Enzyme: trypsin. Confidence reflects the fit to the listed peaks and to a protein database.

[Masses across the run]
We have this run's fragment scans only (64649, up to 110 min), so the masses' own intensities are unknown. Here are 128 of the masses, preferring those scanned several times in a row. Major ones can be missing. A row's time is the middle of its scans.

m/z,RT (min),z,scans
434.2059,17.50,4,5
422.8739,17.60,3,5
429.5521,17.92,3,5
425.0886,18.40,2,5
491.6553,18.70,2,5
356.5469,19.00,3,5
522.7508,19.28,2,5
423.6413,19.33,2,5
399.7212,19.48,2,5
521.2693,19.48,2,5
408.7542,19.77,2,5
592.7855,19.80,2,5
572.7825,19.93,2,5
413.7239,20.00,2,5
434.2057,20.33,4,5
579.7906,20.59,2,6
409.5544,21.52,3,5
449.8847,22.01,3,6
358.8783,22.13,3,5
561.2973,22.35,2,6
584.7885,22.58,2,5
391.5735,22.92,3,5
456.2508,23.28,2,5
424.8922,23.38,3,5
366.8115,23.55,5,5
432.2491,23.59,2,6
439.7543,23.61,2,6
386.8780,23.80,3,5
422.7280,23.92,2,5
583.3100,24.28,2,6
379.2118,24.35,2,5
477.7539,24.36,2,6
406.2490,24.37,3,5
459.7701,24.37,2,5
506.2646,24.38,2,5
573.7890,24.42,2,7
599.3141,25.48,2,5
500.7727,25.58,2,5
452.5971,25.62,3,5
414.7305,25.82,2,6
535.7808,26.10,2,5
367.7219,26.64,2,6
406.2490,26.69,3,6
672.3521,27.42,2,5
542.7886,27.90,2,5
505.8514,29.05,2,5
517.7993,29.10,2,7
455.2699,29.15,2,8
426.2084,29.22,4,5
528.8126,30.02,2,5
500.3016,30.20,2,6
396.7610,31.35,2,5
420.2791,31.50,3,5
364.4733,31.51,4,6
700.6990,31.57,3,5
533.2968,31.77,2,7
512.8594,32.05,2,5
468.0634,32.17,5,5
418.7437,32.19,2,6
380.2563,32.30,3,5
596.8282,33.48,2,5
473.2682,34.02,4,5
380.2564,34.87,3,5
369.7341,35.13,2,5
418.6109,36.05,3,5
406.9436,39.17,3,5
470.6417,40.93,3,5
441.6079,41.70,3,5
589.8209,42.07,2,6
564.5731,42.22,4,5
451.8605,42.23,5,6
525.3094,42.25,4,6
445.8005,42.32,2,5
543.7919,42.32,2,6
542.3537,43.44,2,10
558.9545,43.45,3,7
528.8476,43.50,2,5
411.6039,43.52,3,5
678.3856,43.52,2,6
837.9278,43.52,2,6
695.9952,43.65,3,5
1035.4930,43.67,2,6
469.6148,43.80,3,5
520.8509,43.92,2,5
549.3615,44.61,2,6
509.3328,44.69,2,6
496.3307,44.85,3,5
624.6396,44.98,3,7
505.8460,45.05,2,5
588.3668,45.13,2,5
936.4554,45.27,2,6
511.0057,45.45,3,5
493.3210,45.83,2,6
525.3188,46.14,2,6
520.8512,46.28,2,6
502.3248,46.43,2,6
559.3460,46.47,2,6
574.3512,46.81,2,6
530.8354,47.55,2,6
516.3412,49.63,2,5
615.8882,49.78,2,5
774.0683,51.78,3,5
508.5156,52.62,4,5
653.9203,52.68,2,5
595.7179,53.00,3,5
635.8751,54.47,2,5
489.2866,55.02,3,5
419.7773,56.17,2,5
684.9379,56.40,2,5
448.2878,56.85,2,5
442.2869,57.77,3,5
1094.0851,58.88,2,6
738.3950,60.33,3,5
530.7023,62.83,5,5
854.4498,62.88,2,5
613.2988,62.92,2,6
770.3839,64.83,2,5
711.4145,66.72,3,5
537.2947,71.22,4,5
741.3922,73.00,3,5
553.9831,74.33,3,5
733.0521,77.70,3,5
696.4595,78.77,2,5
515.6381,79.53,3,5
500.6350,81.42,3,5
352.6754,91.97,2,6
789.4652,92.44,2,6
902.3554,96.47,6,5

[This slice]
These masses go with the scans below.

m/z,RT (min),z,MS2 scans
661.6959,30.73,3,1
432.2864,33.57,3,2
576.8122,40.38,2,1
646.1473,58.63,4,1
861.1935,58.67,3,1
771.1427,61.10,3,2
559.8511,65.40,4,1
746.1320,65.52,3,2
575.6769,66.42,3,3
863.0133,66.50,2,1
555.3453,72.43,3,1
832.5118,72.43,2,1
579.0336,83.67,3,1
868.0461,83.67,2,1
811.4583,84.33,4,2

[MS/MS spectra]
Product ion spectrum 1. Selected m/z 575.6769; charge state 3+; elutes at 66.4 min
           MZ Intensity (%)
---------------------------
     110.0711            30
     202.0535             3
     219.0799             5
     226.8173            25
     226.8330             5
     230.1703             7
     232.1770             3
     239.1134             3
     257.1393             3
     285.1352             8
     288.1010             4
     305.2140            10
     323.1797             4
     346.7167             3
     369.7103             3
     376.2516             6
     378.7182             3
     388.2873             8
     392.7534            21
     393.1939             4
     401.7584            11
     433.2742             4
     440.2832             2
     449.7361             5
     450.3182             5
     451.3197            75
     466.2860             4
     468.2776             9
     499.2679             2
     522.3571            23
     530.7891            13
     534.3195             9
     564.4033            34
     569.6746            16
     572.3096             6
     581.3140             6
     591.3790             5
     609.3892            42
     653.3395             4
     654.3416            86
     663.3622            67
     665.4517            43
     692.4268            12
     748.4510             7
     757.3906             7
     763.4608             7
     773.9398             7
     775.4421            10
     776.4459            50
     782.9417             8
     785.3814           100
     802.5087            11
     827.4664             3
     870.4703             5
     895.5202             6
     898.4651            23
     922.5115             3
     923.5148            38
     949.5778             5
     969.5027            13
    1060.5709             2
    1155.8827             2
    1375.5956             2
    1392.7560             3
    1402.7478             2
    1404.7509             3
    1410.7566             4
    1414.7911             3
Peak labels: 451.3197 is y1 +K(tmtpro) | 564.4033 is y2 +L | 665.4517 is y3 +T | 802.5087 is y4 +H | 401.7584 is y4 2+ | 949.5778 is y5 +F | 376.2516 is b1 +(tmtpro)-A | 433.2742 is b2 +G | 534.3195 is b3 +T | 663.3622 is b4 +E | 776.4459 is b5 +I | 923.5148 is b6 +F | 1060.5709 is b7 +H | 530.7891 is b7 2+ | 581.3140 is b8 2+ +T | 392.7534 is y4-H2O 2+ | 466.2860 is y5-H2O 2+ | 572.3096 is b8-H2O 2+ | 748.4510 is a5 | 895.5202 is a6 | 569.6746 is precursor-H2O 3+ | 239.1134 is int(HT) | 257.1393 is int(FH-CO) | 285.1352 is int(FH) | 499.2679 is int(IFHT) | 110.0711 is imm H | 305.2140 is whole tag
Putative peptide: (tmtpro)-AGTEIFHTLK(tmtpro) [high]

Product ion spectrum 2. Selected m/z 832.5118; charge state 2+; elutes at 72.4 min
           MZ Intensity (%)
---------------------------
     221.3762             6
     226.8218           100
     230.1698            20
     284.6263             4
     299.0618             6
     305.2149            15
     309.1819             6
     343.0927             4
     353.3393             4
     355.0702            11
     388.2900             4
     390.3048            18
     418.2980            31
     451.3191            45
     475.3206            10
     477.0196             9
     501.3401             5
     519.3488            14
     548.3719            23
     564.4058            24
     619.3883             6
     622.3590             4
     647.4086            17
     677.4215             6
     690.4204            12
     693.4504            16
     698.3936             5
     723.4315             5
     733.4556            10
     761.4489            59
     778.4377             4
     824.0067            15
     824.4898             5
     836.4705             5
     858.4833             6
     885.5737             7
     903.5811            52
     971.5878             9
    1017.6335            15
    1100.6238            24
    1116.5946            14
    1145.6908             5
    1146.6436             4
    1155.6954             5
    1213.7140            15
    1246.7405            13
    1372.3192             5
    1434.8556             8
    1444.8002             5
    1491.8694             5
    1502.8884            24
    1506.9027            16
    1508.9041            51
Peak labels: 451.3191 is y1 +K(tmtpro) | 564.4058 is y2 +I | 693.4504 is y3 +E | 903.5811 is y5 +PL | 1017.6335 is y6 +N | 1145.6908 is y7 +Q | 1246.7405 is y8 +T | 418.2980 is b1 +(tmtpro)-L | 519.3488 is b2 +T | 647.4086 is b3 +Q | 761.4489 is b4 +N | 971.5878 is b6 +PL | 1100.6238 is b7 +E | 1213.7140 is b8 +I | 885.5737 is y5-H2O | 501.3401 is b2-H2O | 390.3048 is a1 | 733.4556 is a4 | 824.0067 is precursor-NH3 2+ | 305.2149 is whole tag
Putative peptide: (tmtpro)-LTQNPLEIK(tmtpro) [high]

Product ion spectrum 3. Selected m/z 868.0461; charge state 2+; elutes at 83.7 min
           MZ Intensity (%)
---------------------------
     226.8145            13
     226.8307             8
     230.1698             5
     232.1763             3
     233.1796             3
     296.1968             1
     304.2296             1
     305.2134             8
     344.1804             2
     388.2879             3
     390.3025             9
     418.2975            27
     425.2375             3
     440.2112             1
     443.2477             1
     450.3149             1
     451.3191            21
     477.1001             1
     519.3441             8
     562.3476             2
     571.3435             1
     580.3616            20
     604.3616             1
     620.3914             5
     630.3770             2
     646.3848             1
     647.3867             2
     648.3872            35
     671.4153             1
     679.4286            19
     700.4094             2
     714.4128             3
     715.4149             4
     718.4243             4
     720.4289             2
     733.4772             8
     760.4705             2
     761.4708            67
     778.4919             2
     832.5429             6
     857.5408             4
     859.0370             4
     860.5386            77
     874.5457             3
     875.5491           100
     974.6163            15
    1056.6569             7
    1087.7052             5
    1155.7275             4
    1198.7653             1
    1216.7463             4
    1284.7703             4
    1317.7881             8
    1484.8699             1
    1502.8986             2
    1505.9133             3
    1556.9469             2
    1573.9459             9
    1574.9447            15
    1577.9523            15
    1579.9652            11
Peak labels: 451.3191 is y1 +K(tmtpro) | 580.3616 is y2 +E | 679.4286 is y3 +V | 778.4919 is y4 +V | 875.5491 is y5 +P | 974.6163 is y6 +V | 1087.7052 is y7 +L | 1216.7463 is y8 +E | 1317.7881 is y9 +T | 418.2975 is b1 +(tmtpro)-L | 519.3441 is b2 +T | 648.3872 is b3 +E | 761.4708 is b4 +L | 860.5386 is b5 +V | 1056.6569 is b7 +PV | 1155.7275 is b8 +V | 1284.7703 is b9 +E | 562.3476 is y2-H2O | 857.5408 is y5-H2O | 630.3770 is b3-H2O | 390.3025 is a1 | 620.3914 is a3 | 733.4772 is a4 | 832.5429 is a5 | 859.0370 is precursor-H2O 2+ | 296.1968 is int(VPV) | 344.1804 is int(TEL) | 425.2375 is int(PVVE) | 443.2477 is int(TELV) | 305.2134 is whole tag
Putative peptide: (tmtpro)-LTELVPVVEK(tmtpro) [high]

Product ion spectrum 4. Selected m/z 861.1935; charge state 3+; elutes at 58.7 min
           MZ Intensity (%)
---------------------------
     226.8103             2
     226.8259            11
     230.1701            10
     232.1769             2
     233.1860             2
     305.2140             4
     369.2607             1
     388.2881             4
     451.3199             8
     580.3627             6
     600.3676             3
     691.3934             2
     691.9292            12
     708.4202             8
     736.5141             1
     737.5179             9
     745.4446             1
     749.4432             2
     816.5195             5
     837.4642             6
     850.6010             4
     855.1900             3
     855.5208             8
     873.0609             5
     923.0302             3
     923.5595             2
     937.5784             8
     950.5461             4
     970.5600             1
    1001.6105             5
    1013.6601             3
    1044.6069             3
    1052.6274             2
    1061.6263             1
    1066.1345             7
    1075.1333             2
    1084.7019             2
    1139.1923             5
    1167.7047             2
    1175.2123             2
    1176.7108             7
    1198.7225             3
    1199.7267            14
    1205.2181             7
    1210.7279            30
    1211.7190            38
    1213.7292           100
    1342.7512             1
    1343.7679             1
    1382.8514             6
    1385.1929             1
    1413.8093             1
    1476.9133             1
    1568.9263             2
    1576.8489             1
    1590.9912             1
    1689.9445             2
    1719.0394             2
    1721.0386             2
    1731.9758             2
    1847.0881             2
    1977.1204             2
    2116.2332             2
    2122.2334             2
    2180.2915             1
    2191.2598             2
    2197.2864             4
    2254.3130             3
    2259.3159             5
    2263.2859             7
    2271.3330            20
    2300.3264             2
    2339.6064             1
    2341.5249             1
Peak labels: 451.3199 is y1 +K(tmtpro) | 580.3627 is y2 +E | 708.4202 is y3 +Q | 837.4642 is y4 +E | 950.5461 is y5 +L | 1382.8514 is y6 +K(tmtpro) | 691.9292 is y6 2+ | 749.4432 is y7 2+ +D | 1568.9263 is y8 +A | 1731.9758 is y9 +Y | 923.0302 is y10 2+ +I | 737.5179 is b1 +(tmtpro)-K(tmtpro) | 369.2607 is b1 2+ | 850.6010 is b2 +I | 1013.6601 is b3 +Y | 1084.7019 is b4 +A | 1199.7267 is b5 +D | 600.3676 is b5 2+ | 816.5195 is b6 2+ +K(tmtpro) | 873.0609 is b7 2+ +L | 937.5784 is b8 2+ +E | 1001.6105 is b9 2+ +Q | 1066.1345 is b10 2+ +E | 691.3934 is y3-NH3 | 855.1900 is precursor-H2O 3+ | 855.5208 is precursor-NH3 3+ | 305.2140 is whole tag
Putative peptide: (tmtpro)-K(tmtpro)IYADK(tmtpro)LEQEK(tmtpro) [high]

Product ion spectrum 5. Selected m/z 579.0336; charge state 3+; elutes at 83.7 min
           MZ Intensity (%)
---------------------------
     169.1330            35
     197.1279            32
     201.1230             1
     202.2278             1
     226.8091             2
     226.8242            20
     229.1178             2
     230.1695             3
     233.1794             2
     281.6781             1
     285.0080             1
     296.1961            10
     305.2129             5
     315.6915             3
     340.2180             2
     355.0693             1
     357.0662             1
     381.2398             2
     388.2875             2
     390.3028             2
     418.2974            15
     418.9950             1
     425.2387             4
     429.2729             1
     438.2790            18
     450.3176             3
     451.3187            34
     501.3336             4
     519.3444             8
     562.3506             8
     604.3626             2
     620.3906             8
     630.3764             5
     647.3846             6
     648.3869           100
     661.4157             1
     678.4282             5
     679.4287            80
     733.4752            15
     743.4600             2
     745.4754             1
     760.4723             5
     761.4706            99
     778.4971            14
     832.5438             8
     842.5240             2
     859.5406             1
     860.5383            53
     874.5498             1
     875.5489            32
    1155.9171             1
Same neutral mass as scan 3, at another charge and at about the same time. Recurring here: scan 3's b2, b3, b4, b5, y1, y3, y4 and y5.
Peak labels: 451.3187 is y1 +K(tmtpro) | 679.4287 is y3 +VE | 340.2180 is y3 2+ | 778.4971 is y4 +V | 875.5489 is y5 +P | 438.2790 is y5 2+ | 418.2974 is b1 +(tmtpro)-L | 519.3444 is b2 +T | 648.3869 is b3 +E | 761.4706 is b4 +L | 860.5383 is b5 +V | 562.3506 is y2-H2O | 281.6781 is y2-H2O 2+ | 661.4157 is y3-H2O | 381.2398 is y4-NH3 2+ | 429.2729 is y5-H2O 2+ | 501.3336 is b2-H2O | 630.3764 is b3-H2O | 743.4600 is b4-H2O | 842.5240 is b5-H2O | 390.3028 is a1 | 620.3906 is a3 | 733.4752 is a4 | 832.5438 is a5 | 169.1330 is int(VP-CO) | 197.1279 is int(VP) | 201.1230 is int(VE-CO) | 229.1178 is int(VE) | 296.1961 is int(VPV) | 425.2387 is int(PVVE) | 305.2129 is whole tag
Putative peptide: (tmtpro)-LTELVPVVEK(tmtpro) [high]

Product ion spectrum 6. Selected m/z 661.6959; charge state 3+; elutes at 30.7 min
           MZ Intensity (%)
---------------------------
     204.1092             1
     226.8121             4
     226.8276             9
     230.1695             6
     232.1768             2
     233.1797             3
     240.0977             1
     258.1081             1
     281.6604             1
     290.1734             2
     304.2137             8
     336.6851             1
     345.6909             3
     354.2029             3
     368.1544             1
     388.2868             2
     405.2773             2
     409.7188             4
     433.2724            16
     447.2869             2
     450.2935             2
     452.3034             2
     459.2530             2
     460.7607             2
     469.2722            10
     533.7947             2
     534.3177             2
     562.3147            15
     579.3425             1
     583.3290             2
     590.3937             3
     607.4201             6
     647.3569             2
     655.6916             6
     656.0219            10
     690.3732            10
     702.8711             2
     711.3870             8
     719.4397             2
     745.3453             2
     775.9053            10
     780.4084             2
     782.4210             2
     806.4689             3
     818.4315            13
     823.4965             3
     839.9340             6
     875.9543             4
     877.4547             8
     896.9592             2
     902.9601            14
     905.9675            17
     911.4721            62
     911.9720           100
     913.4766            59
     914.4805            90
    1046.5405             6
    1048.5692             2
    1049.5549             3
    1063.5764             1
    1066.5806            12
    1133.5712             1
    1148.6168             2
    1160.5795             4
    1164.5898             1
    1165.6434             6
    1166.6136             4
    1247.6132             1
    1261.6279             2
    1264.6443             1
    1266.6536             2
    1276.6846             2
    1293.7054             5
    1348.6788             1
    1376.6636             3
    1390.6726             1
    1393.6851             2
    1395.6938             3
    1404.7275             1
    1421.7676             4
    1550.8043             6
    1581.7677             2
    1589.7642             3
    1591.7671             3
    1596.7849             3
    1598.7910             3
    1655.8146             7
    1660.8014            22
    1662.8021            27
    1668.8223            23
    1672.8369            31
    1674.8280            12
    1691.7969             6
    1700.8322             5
Peak labels: 607.4201 is y2 +K(tmtpro)R | 304.2137 is y2 2+ | 823.4965 is y4 +SE | 469.2722 is y5 2+ +N | 1066.5806 is y6 +E | 533.7947 is y6 2+ | 1165.6434 is y7 +V | 583.3290 is y7 2+ | 1293.7054 is y8 +Q | 647.3569 is y8 2+ | 1421.7676 is y9 +Q | 711.3870 is y9 2+ | 1550.8043 is y10 +E | 775.9053 is y10 2+ | 433.2724 is b1 +(tmtpro)-Q | 562.3147 is b2 +E | 690.3732 is b3 +Q | 818.4315 is b4 +Q | 1046.5405 is b6 +VE | 1160.5795 is b7 +N | 1247.6132 is b8 +S | 1376.6636 is b9 +E | 590.3937 is y2-NH3 | 719.4397 is y3-NH3 | 806.4689 is y4-NH3 | 460.7607 is y5-NH3 2+ | 1048.5692 is y6-H2O | 1049.5549 is y6-NH3 | 1148.6168 is y7-NH3 | 1276.6846 is y8-NH3 | 1404.7275 is y9-NH3 | 702.8711 is y9-NH3 2+ | 405.2773 is a1 | 534.3177 is a2 | 655.6916 is precursor-H2O 3+ | 656.0219 is precursor-NH3 3+
Putative peptide: (tmtpro)-QEQQVENSEK(tmtpro)R [high]

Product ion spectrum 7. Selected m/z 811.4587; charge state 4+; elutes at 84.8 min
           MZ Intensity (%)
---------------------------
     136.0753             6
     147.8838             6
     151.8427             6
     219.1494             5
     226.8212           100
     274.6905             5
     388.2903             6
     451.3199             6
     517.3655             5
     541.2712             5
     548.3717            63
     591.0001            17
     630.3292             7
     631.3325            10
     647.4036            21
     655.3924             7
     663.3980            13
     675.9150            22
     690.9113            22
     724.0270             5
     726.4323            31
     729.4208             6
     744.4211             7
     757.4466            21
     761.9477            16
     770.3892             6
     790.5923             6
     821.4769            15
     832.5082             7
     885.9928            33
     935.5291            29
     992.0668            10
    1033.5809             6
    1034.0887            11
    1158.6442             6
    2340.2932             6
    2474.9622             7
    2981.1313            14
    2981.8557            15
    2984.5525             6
Peak labels: 451.3199 is y1 +K(tmtpro) | 548.3717 is y2 +P | 274.6905 is y2 2+ | 663.3980 is y3 +D | 647.4036 is b6 2+ | 675.9150 is b7 2+ +G | 757.4466 is b8 2+ +Y | 821.4769 is b9 2+ +Q | 885.9928 is b10 2+ +E | 935.5291 is b11 2+ +V | 992.0668 is b12 2+ +I | 1033.5809 is b13-H2O 2+ | 1034.0887 is b13-NH3 2+ | 1158.6442 is b15-H2O 2+ | 136.0753 is imm Y
Putative peptide: (tmtpro)-TLLNDK(tmtpro)GYQEVITYSFVDPK(tmtpro) [high]

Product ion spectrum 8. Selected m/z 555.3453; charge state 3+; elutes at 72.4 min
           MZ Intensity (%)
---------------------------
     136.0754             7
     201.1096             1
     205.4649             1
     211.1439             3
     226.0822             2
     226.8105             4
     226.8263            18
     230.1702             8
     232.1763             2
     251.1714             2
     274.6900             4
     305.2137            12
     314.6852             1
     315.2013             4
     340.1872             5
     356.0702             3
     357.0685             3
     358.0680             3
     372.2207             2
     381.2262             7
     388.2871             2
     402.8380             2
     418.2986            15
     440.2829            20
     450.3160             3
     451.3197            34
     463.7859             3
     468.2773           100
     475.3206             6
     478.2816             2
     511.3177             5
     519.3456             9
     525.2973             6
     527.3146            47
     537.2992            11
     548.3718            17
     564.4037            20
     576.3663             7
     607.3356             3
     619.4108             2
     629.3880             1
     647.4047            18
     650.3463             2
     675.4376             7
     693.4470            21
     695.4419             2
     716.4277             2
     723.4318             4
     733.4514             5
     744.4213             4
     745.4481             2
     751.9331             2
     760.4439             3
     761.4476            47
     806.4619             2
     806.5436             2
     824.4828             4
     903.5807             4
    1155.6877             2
The same neutral mass as scan 2, at another charge and at about the same time. Shared peaks include scan 2's b1, b2, b3, b4, y1, y2, y3 and y5.
Peak labels: 451.3197 is y1 +K(tmtpro) | 564.4037 is y2 +I | 693.4470 is y3 +E | 903.5807 is y5 +PL | 418.2986 is b1 +(tmtpro)-L | 519.3456 is b2 +T | 647.4047 is b3 +Q | 761.4476 is b4 +N | 675.4376 is y3-H2O | 629.3880 is b3-H2O | 744.4213 is b4-NH3 | 619.4108 is a3 | 733.4514 is a4 | 340.1872 is int(PLE) | 305.2137 is whole tag
Putative peptide: (tmtpro)-LTQNPLEIK(tmtpro) [high]

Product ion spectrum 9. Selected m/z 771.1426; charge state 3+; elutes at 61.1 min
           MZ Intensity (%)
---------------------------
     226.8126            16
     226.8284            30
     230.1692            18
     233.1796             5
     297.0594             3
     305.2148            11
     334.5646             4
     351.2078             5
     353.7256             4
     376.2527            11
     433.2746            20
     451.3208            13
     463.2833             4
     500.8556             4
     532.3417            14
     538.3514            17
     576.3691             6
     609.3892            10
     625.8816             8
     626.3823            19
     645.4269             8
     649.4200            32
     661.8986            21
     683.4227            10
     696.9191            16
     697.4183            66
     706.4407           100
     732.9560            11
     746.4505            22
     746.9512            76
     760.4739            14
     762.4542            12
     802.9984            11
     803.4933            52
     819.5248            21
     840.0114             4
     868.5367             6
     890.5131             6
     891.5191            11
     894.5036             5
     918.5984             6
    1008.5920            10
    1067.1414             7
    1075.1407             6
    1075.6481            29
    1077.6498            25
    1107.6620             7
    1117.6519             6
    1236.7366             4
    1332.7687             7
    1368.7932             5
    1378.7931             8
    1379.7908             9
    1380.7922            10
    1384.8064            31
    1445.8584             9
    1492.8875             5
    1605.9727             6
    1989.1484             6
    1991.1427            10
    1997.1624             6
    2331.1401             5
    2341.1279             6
Peak labels: 451.3208 is y1 +K(tmtpro) | 538.3514 is y2 +S | 609.3892 is y3 +A | 706.4407 is y4 +P | 353.7256 is y4 2+ | 819.5248 is y5 +L | 918.5984 is y6 +V | 840.0114 is y11 2+ | 868.5367 is y12 2+ +G | 376.2527 is b1 +(tmtpro)-A | 463.2833 is b2 +S | 576.3691 is b3 +L | 626.3823 is b7 2+ | 661.8986 is b8 2+ +A | 697.4183 is b9 2+ +A | 1492.8875 is b10 +V | 746.9512 is b10 2+ | 1605.9727 is b11 +L | 803.4933 is b11 2+ | 305.2148 is whole tag
Putative peptide: (tmtpro)-ASLGK(tmtpro)GEAAVLPASK(tmtpro) [high]
Likely also present: (tmtpro)-QVLNMPTK(tmtpro) [z=2] - 532.3417 is b2 | 645.4269 is b3 | 649.4200 is y3 | 890.5131 is b5 | 894.5036 is y5

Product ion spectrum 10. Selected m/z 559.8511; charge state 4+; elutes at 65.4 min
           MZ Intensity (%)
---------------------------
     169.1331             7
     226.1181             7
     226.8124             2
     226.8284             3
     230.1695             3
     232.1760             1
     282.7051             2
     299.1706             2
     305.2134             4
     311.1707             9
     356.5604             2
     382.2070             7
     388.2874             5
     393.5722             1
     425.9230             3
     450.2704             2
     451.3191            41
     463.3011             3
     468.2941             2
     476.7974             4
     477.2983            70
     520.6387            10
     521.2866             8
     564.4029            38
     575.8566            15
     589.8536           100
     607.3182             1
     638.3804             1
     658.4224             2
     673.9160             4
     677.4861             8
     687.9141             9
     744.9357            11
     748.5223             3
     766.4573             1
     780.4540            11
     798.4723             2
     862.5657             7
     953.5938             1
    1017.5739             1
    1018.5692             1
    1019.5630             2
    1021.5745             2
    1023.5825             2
Peak labels: 451.3191 is y1 +K(tmtpro) | 564.4029 is y2 +L | 282.7051 is y2 2+ | 677.4861 is y3 +L | 748.5223 is y4 +A | 862.5657 is y5 +N | 521.2866 is b2 +(tmtpro)-TD | 953.5938 is b3 +K(tmtpro) | 477.2983 is b3 2+ | 589.8536 is b5 2+ +PQ | 638.3804 is b6 2+ +P | 687.9141 is b7 2+ +V | 744.9357 is b8 2+ +N | 780.4540 is b9 2+ +A | 468.2941 is b3-H2O 2+ | 226.1181 is int(PQ) | 299.1706 is int(NAL) | 311.1707 is int(PVN) | 382.2070 is int(PVNA) | 607.3182 is int(PQPVNA) | 658.4224 is int(K(tmtpro)PQ) | 305.2134 is whole tag
Putative peptide: (tmtpro)-TDK(tmtpro)PQPVNALLK(tmtpro) [high]

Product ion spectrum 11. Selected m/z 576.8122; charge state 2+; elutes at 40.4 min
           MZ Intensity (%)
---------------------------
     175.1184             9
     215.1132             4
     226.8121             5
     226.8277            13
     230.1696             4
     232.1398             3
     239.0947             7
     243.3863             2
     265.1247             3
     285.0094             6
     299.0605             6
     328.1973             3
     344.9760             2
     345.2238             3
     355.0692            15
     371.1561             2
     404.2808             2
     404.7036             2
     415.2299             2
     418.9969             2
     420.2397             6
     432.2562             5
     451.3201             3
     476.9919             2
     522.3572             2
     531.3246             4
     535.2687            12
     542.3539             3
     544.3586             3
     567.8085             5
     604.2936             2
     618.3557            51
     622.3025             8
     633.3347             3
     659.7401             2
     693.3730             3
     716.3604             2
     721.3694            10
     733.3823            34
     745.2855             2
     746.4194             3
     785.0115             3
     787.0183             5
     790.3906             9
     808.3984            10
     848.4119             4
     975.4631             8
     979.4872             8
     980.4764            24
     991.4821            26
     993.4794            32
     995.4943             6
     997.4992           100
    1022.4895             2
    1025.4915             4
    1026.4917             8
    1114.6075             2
Peak labels: 175.1184 is y1 +R | 232.1398 is y2 +G | 345.2238 is y3 +L | 432.2562 is y4 +S | 531.3246 is y5 +V | 618.3557 is y6 +S | 733.3823 is y7 +D | 420.2397 is b1 +(tmtpro)-D | 535.2687 is b2 +D | 622.3025 is b3 +S | 721.3694 is b4 +V | 808.3984 is b5 +S | 215.1132 is y2-NH3 | 328.1973 is y3-NH3 | 415.2299 is y4-NH3 | 716.3604 is y7-NH3 | 604.2936 is b3-H2O | 790.3906 is b5-H2O | 693.3730 is a4 | 567.8085 is precursor-H2O 2+
Putative peptide: (tmtpro)-DDSVSLGR [high]

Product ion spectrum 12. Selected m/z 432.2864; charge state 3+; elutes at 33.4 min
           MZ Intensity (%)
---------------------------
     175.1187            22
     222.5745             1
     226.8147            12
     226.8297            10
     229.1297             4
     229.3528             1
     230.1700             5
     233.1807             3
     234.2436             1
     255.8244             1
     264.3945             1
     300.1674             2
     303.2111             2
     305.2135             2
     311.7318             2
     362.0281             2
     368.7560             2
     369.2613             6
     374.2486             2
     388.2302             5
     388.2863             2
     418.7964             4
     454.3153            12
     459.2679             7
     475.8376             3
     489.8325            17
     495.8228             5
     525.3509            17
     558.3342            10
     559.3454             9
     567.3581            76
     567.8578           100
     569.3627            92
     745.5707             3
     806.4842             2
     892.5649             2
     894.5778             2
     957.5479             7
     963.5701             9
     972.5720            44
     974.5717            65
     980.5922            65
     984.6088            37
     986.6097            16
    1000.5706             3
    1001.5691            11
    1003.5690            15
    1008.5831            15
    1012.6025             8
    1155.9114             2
Peak labels: 175.1187 is y1 +R | 388.2302 is y4 +AAA | 459.2679 is y5 +A | 558.3342 is y6 +V | 369.2613 is b1 2+ +(tmtpro)-K(tmtpro) | 418.7964 is b2 2+ +V | 454.3153 is b3 2+ +A | 489.8325 is b4 2+ +A | 525.3509 is b5 2+ +A | 229.1297 is y2-NH3 | 300.1674 is y3-NH3 | 305.2135 is whole tag
Putative peptide: (tmtpro)-K(tmtpro)VAAAAR [fairly high]

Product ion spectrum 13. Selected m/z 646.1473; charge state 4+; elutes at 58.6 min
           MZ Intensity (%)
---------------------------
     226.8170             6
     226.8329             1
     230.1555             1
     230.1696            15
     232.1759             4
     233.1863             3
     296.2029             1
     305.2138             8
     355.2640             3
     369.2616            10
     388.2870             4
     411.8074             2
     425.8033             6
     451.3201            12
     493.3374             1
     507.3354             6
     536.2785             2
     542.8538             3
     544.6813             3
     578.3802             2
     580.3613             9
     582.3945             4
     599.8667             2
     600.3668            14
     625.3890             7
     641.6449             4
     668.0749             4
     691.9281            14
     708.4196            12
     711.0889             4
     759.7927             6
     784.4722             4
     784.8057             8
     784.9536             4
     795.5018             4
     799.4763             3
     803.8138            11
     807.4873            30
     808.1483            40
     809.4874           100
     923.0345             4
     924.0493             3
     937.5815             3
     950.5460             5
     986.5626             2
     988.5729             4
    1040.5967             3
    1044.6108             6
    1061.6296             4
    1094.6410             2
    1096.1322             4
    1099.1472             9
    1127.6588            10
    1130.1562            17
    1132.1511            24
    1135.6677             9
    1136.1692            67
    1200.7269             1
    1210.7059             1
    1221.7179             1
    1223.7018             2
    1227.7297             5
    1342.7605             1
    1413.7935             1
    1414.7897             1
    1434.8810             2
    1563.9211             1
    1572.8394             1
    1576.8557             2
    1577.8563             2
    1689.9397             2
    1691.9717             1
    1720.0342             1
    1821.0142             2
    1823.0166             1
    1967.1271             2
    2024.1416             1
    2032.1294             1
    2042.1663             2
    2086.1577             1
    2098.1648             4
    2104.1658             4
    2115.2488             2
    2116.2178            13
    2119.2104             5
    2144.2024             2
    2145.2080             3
The same neutral mass as scan 4, in a different charge state and at about the same time. The peaks in common include scan 4's b5 2+, b8 2+, y1, y2, y3, y5, y6 2+ and y10 2+.
Peak labels: 451.3201 is y1 +K(tmtpro) | 580.3613 is y2 +E | 708.4196 is y3 +Q | 950.5460 is y5 +LE | 691.9281 is y6 2+ +K(tmtpro) | 784.9536 is y8 2+ +AD | 923.0345 is y10 2+ +IY | 369.2616 is b1 2+ +(tmtpro)-K(tmtpro) | 425.8033 is b2 2+ +I | 507.3354 is b3 2+ +Y | 542.8538 is b4 2+ +A | 600.3668 is b5 2+ +D | 544.6813 is b6 3+ +K(tmtpro) | 937.5815 is b8 2+ +LE | 625.3890 is b8 3+ | 668.0749 is b9 3+ +Q | 711.0889 is b10 3+ +E | 641.6449 is precursor-H2O 4+ | 305.2138 is whole tag
Putative peptide: (tmtpro)-K(tmtpro)IYADK(tmtpro)LEQEK(tmtpro) [high]

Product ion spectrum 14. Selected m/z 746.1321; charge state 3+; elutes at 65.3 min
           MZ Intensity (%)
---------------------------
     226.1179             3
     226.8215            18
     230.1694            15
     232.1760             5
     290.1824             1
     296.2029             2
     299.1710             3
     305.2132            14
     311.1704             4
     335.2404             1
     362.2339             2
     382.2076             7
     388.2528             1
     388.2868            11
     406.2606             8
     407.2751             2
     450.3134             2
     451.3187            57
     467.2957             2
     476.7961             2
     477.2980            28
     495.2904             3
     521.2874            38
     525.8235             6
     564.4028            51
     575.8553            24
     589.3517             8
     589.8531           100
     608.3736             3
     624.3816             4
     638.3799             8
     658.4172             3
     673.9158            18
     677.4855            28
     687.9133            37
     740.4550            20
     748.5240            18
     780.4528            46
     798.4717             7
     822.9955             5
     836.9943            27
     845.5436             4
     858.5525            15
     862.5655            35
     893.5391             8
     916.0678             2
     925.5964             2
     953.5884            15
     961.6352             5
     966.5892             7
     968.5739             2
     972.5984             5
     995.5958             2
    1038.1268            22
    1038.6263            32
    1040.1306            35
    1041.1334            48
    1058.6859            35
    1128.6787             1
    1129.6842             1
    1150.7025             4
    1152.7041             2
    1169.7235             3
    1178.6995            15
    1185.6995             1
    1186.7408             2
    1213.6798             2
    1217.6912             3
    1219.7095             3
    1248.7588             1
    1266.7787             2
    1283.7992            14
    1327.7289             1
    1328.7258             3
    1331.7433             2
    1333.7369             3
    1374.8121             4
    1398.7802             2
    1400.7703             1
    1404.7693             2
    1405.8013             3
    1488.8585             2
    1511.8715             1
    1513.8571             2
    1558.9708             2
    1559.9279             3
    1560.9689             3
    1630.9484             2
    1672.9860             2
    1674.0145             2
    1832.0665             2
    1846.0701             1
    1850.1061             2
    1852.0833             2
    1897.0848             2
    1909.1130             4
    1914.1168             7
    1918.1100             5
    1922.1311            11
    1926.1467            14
Same neutral mass as scan 10, at another charge and at about the same time. Recurring here: that scan's b6 2+, b7 2+, b9 2+, y1, y2, y3, y4 and y5.
Peak labels: 451.3187 is y1 +K(tmtpro) | 564.4028 is y2 +L | 677.4855 is y3 +L | 748.5240 is y4 +A | 862.5655 is y5 +N | 961.6352 is y6 +V | 1058.6859 is y7 +P | 1186.7408 is y8 +Q | 1283.7992 is y9 +P | 858.5525 is y10 2+ +K(tmtpro) | 916.0678 is y11 2+ +D | 406.2606 is b1 +(tmtpro)-T | 521.2874 is b2 +D | 953.5884 is b3 +K(tmtpro) | 477.2980 is b3 2+ | 525.8235 is b4 2+ +P | 1178.6995 is b5 +Q | 589.8531 is b5 2+ | 638.3799 is b6 2+ +P | 1374.8121 is b7 +V | 687.9133 is b7 2+ | 1488.8585 is b8 +N | 780.4528 is b9 2+ +A | 1672.9860 is b10 +L | 836.9943 is b10 2+ | 893.5391 is b11 2+ +L | 845.5436 is y5-NH3 | 1169.7235 is y8-NH3 | 1266.7787 is y9-NH3 | 925.5964 is a3 | 1150.7025 is a5 | 740.4550 is precursor-NH3 3+ | 226.1179 is int(PQ) | 299.1710 is int(NAL) | 311.1704 is int(PVN) | 382.2076 is int(PVNA) | 495.2904 is int(PVNAL) | 608.3736 is int(PVNALL) | 658.4172 is int(K(tmtpro)PQ) | 305.2132 is whole tag
Putative peptide: (tmtpro)-TDK(tmtpro)PQPVNALLK(tmtpro) [high]

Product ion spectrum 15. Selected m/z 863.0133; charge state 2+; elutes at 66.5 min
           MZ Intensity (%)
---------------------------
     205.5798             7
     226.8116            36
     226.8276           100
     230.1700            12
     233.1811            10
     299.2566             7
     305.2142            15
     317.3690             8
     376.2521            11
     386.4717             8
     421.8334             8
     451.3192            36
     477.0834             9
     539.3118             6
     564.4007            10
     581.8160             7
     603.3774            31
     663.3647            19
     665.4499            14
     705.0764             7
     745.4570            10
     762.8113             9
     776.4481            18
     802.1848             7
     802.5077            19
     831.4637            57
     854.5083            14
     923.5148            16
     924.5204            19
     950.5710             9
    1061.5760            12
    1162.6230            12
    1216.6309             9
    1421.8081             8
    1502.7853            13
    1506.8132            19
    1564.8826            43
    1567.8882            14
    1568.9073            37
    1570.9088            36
The same neutral mass as scan 1, at another charge and at about the same time. Recurring here: that scan's b1, b4, b5, b6, y1, y2, y3 and y4.
Peak labels: 451.3192 is y1 +K(tmtpro) | 564.4007 is y2 +L | 665.4499 is y3 +T | 802.5077 is y4 +H | 376.2521 is b1 +(tmtpro)-A | 663.3647 is b4 +GTE | 776.4481 is b5 +I | 923.5148 is b6 +F | 854.5083 is precursor-NH3 2+ | 305.2142 is whole tag
Putative peptide: (tmtpro)-AGTEIFHTLK(tmtpro) [high]

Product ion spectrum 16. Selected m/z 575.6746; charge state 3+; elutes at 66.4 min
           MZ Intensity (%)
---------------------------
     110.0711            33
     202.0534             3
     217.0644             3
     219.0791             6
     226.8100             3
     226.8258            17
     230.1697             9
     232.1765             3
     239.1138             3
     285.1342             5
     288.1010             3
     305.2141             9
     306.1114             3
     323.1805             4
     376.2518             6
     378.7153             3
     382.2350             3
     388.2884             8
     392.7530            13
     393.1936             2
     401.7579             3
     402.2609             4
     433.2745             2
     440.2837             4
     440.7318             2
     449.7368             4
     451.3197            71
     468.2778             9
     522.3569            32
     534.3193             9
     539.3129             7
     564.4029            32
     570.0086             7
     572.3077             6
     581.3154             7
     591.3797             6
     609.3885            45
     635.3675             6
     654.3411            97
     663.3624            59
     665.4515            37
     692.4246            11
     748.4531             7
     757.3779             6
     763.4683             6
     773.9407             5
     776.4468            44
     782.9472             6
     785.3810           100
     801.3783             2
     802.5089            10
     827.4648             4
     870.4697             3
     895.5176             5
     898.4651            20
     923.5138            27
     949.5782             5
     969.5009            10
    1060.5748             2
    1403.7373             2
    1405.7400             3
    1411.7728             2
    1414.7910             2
The same precursor as scan 1 and at about the same time. Shared peaks include that scan's b7, b8 2+, y1, y2, y3, y4, y4 2+ and y5.
Peak labels: 451.3197 is y1 +K(tmtpro) | 564.4029 is y2 +L | 665.4515 is y3 +T | 802.5089 is y4 +H | 401.7579 is y4 2+ | 949.5782 is y5 +F | 376.2518 is b1 +(tmtpro)-A | 433.2745 is b2 +G | 534.3193 is b3 +T | 663.3624 is b4 +E | 776.4468 is b5 +I | 923.5138 is b6 +F | 1060.5748 is b7 +H | 581.3154 is b8 2+ +T | 392.7530 is y4-H2O 2+ | 572.3077 is b8-H2O 2+ | 635.3675 is a4 | 748.4531 is a5 | 895.5176 is a6 | 239.1138 is int(HT) | 285.1342 is int(FH) | 110.0711 is imm H | 305.2141 is whole tag
Putative peptide: (tmtpro)-AGTEIFHTLK(tmtpro) [fairly high]

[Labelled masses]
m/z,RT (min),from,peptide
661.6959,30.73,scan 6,(tmtpro)-QEQQVENSEK(tmtpro)R
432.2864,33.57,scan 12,(tmtpro)-K(tmtpro)VAAAAR
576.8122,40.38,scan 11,(tmtpro)-DDSVSLGR
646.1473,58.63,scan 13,(tmtpro)-K(tmtpro)IYADK(tmtpro)LEQEK(tmtpro)
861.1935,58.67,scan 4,(tmtpro)-K(tmtpro)IYADK(tmtpro)LEQEK(tmtpro)
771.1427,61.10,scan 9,(tmtpro)-ASLGK(tmtpro)GEAAVLPASK(tmtpro)
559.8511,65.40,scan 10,(tmtpro)-TDK(tmtpro)PQPVNALLK(tmtpro)
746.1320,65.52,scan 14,(tmtpro)-TDK(tmtpro)PQPVNALLK(tmtpro)
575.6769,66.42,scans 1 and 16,(tmtpro)-AGTEIFHTLK(tmtpro)
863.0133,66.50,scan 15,(tmtpro)-AGTEIFHTLK(tmtpro)
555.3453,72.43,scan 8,(tmtpro)-LTQNPLEIK(tmtpro)
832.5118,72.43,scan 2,(tmtpro)-LTQNPLEIK(tmtpro)
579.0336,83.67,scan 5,(tmtpro)-LTELVPVVEK(tmtpro)
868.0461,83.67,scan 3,(tmtpro)-LTELVPVVEK(tmtpro)
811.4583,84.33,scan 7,(tmtpro)-TLLNDK(tmtpro)GYQEVITYSFVDPK(tmtpro)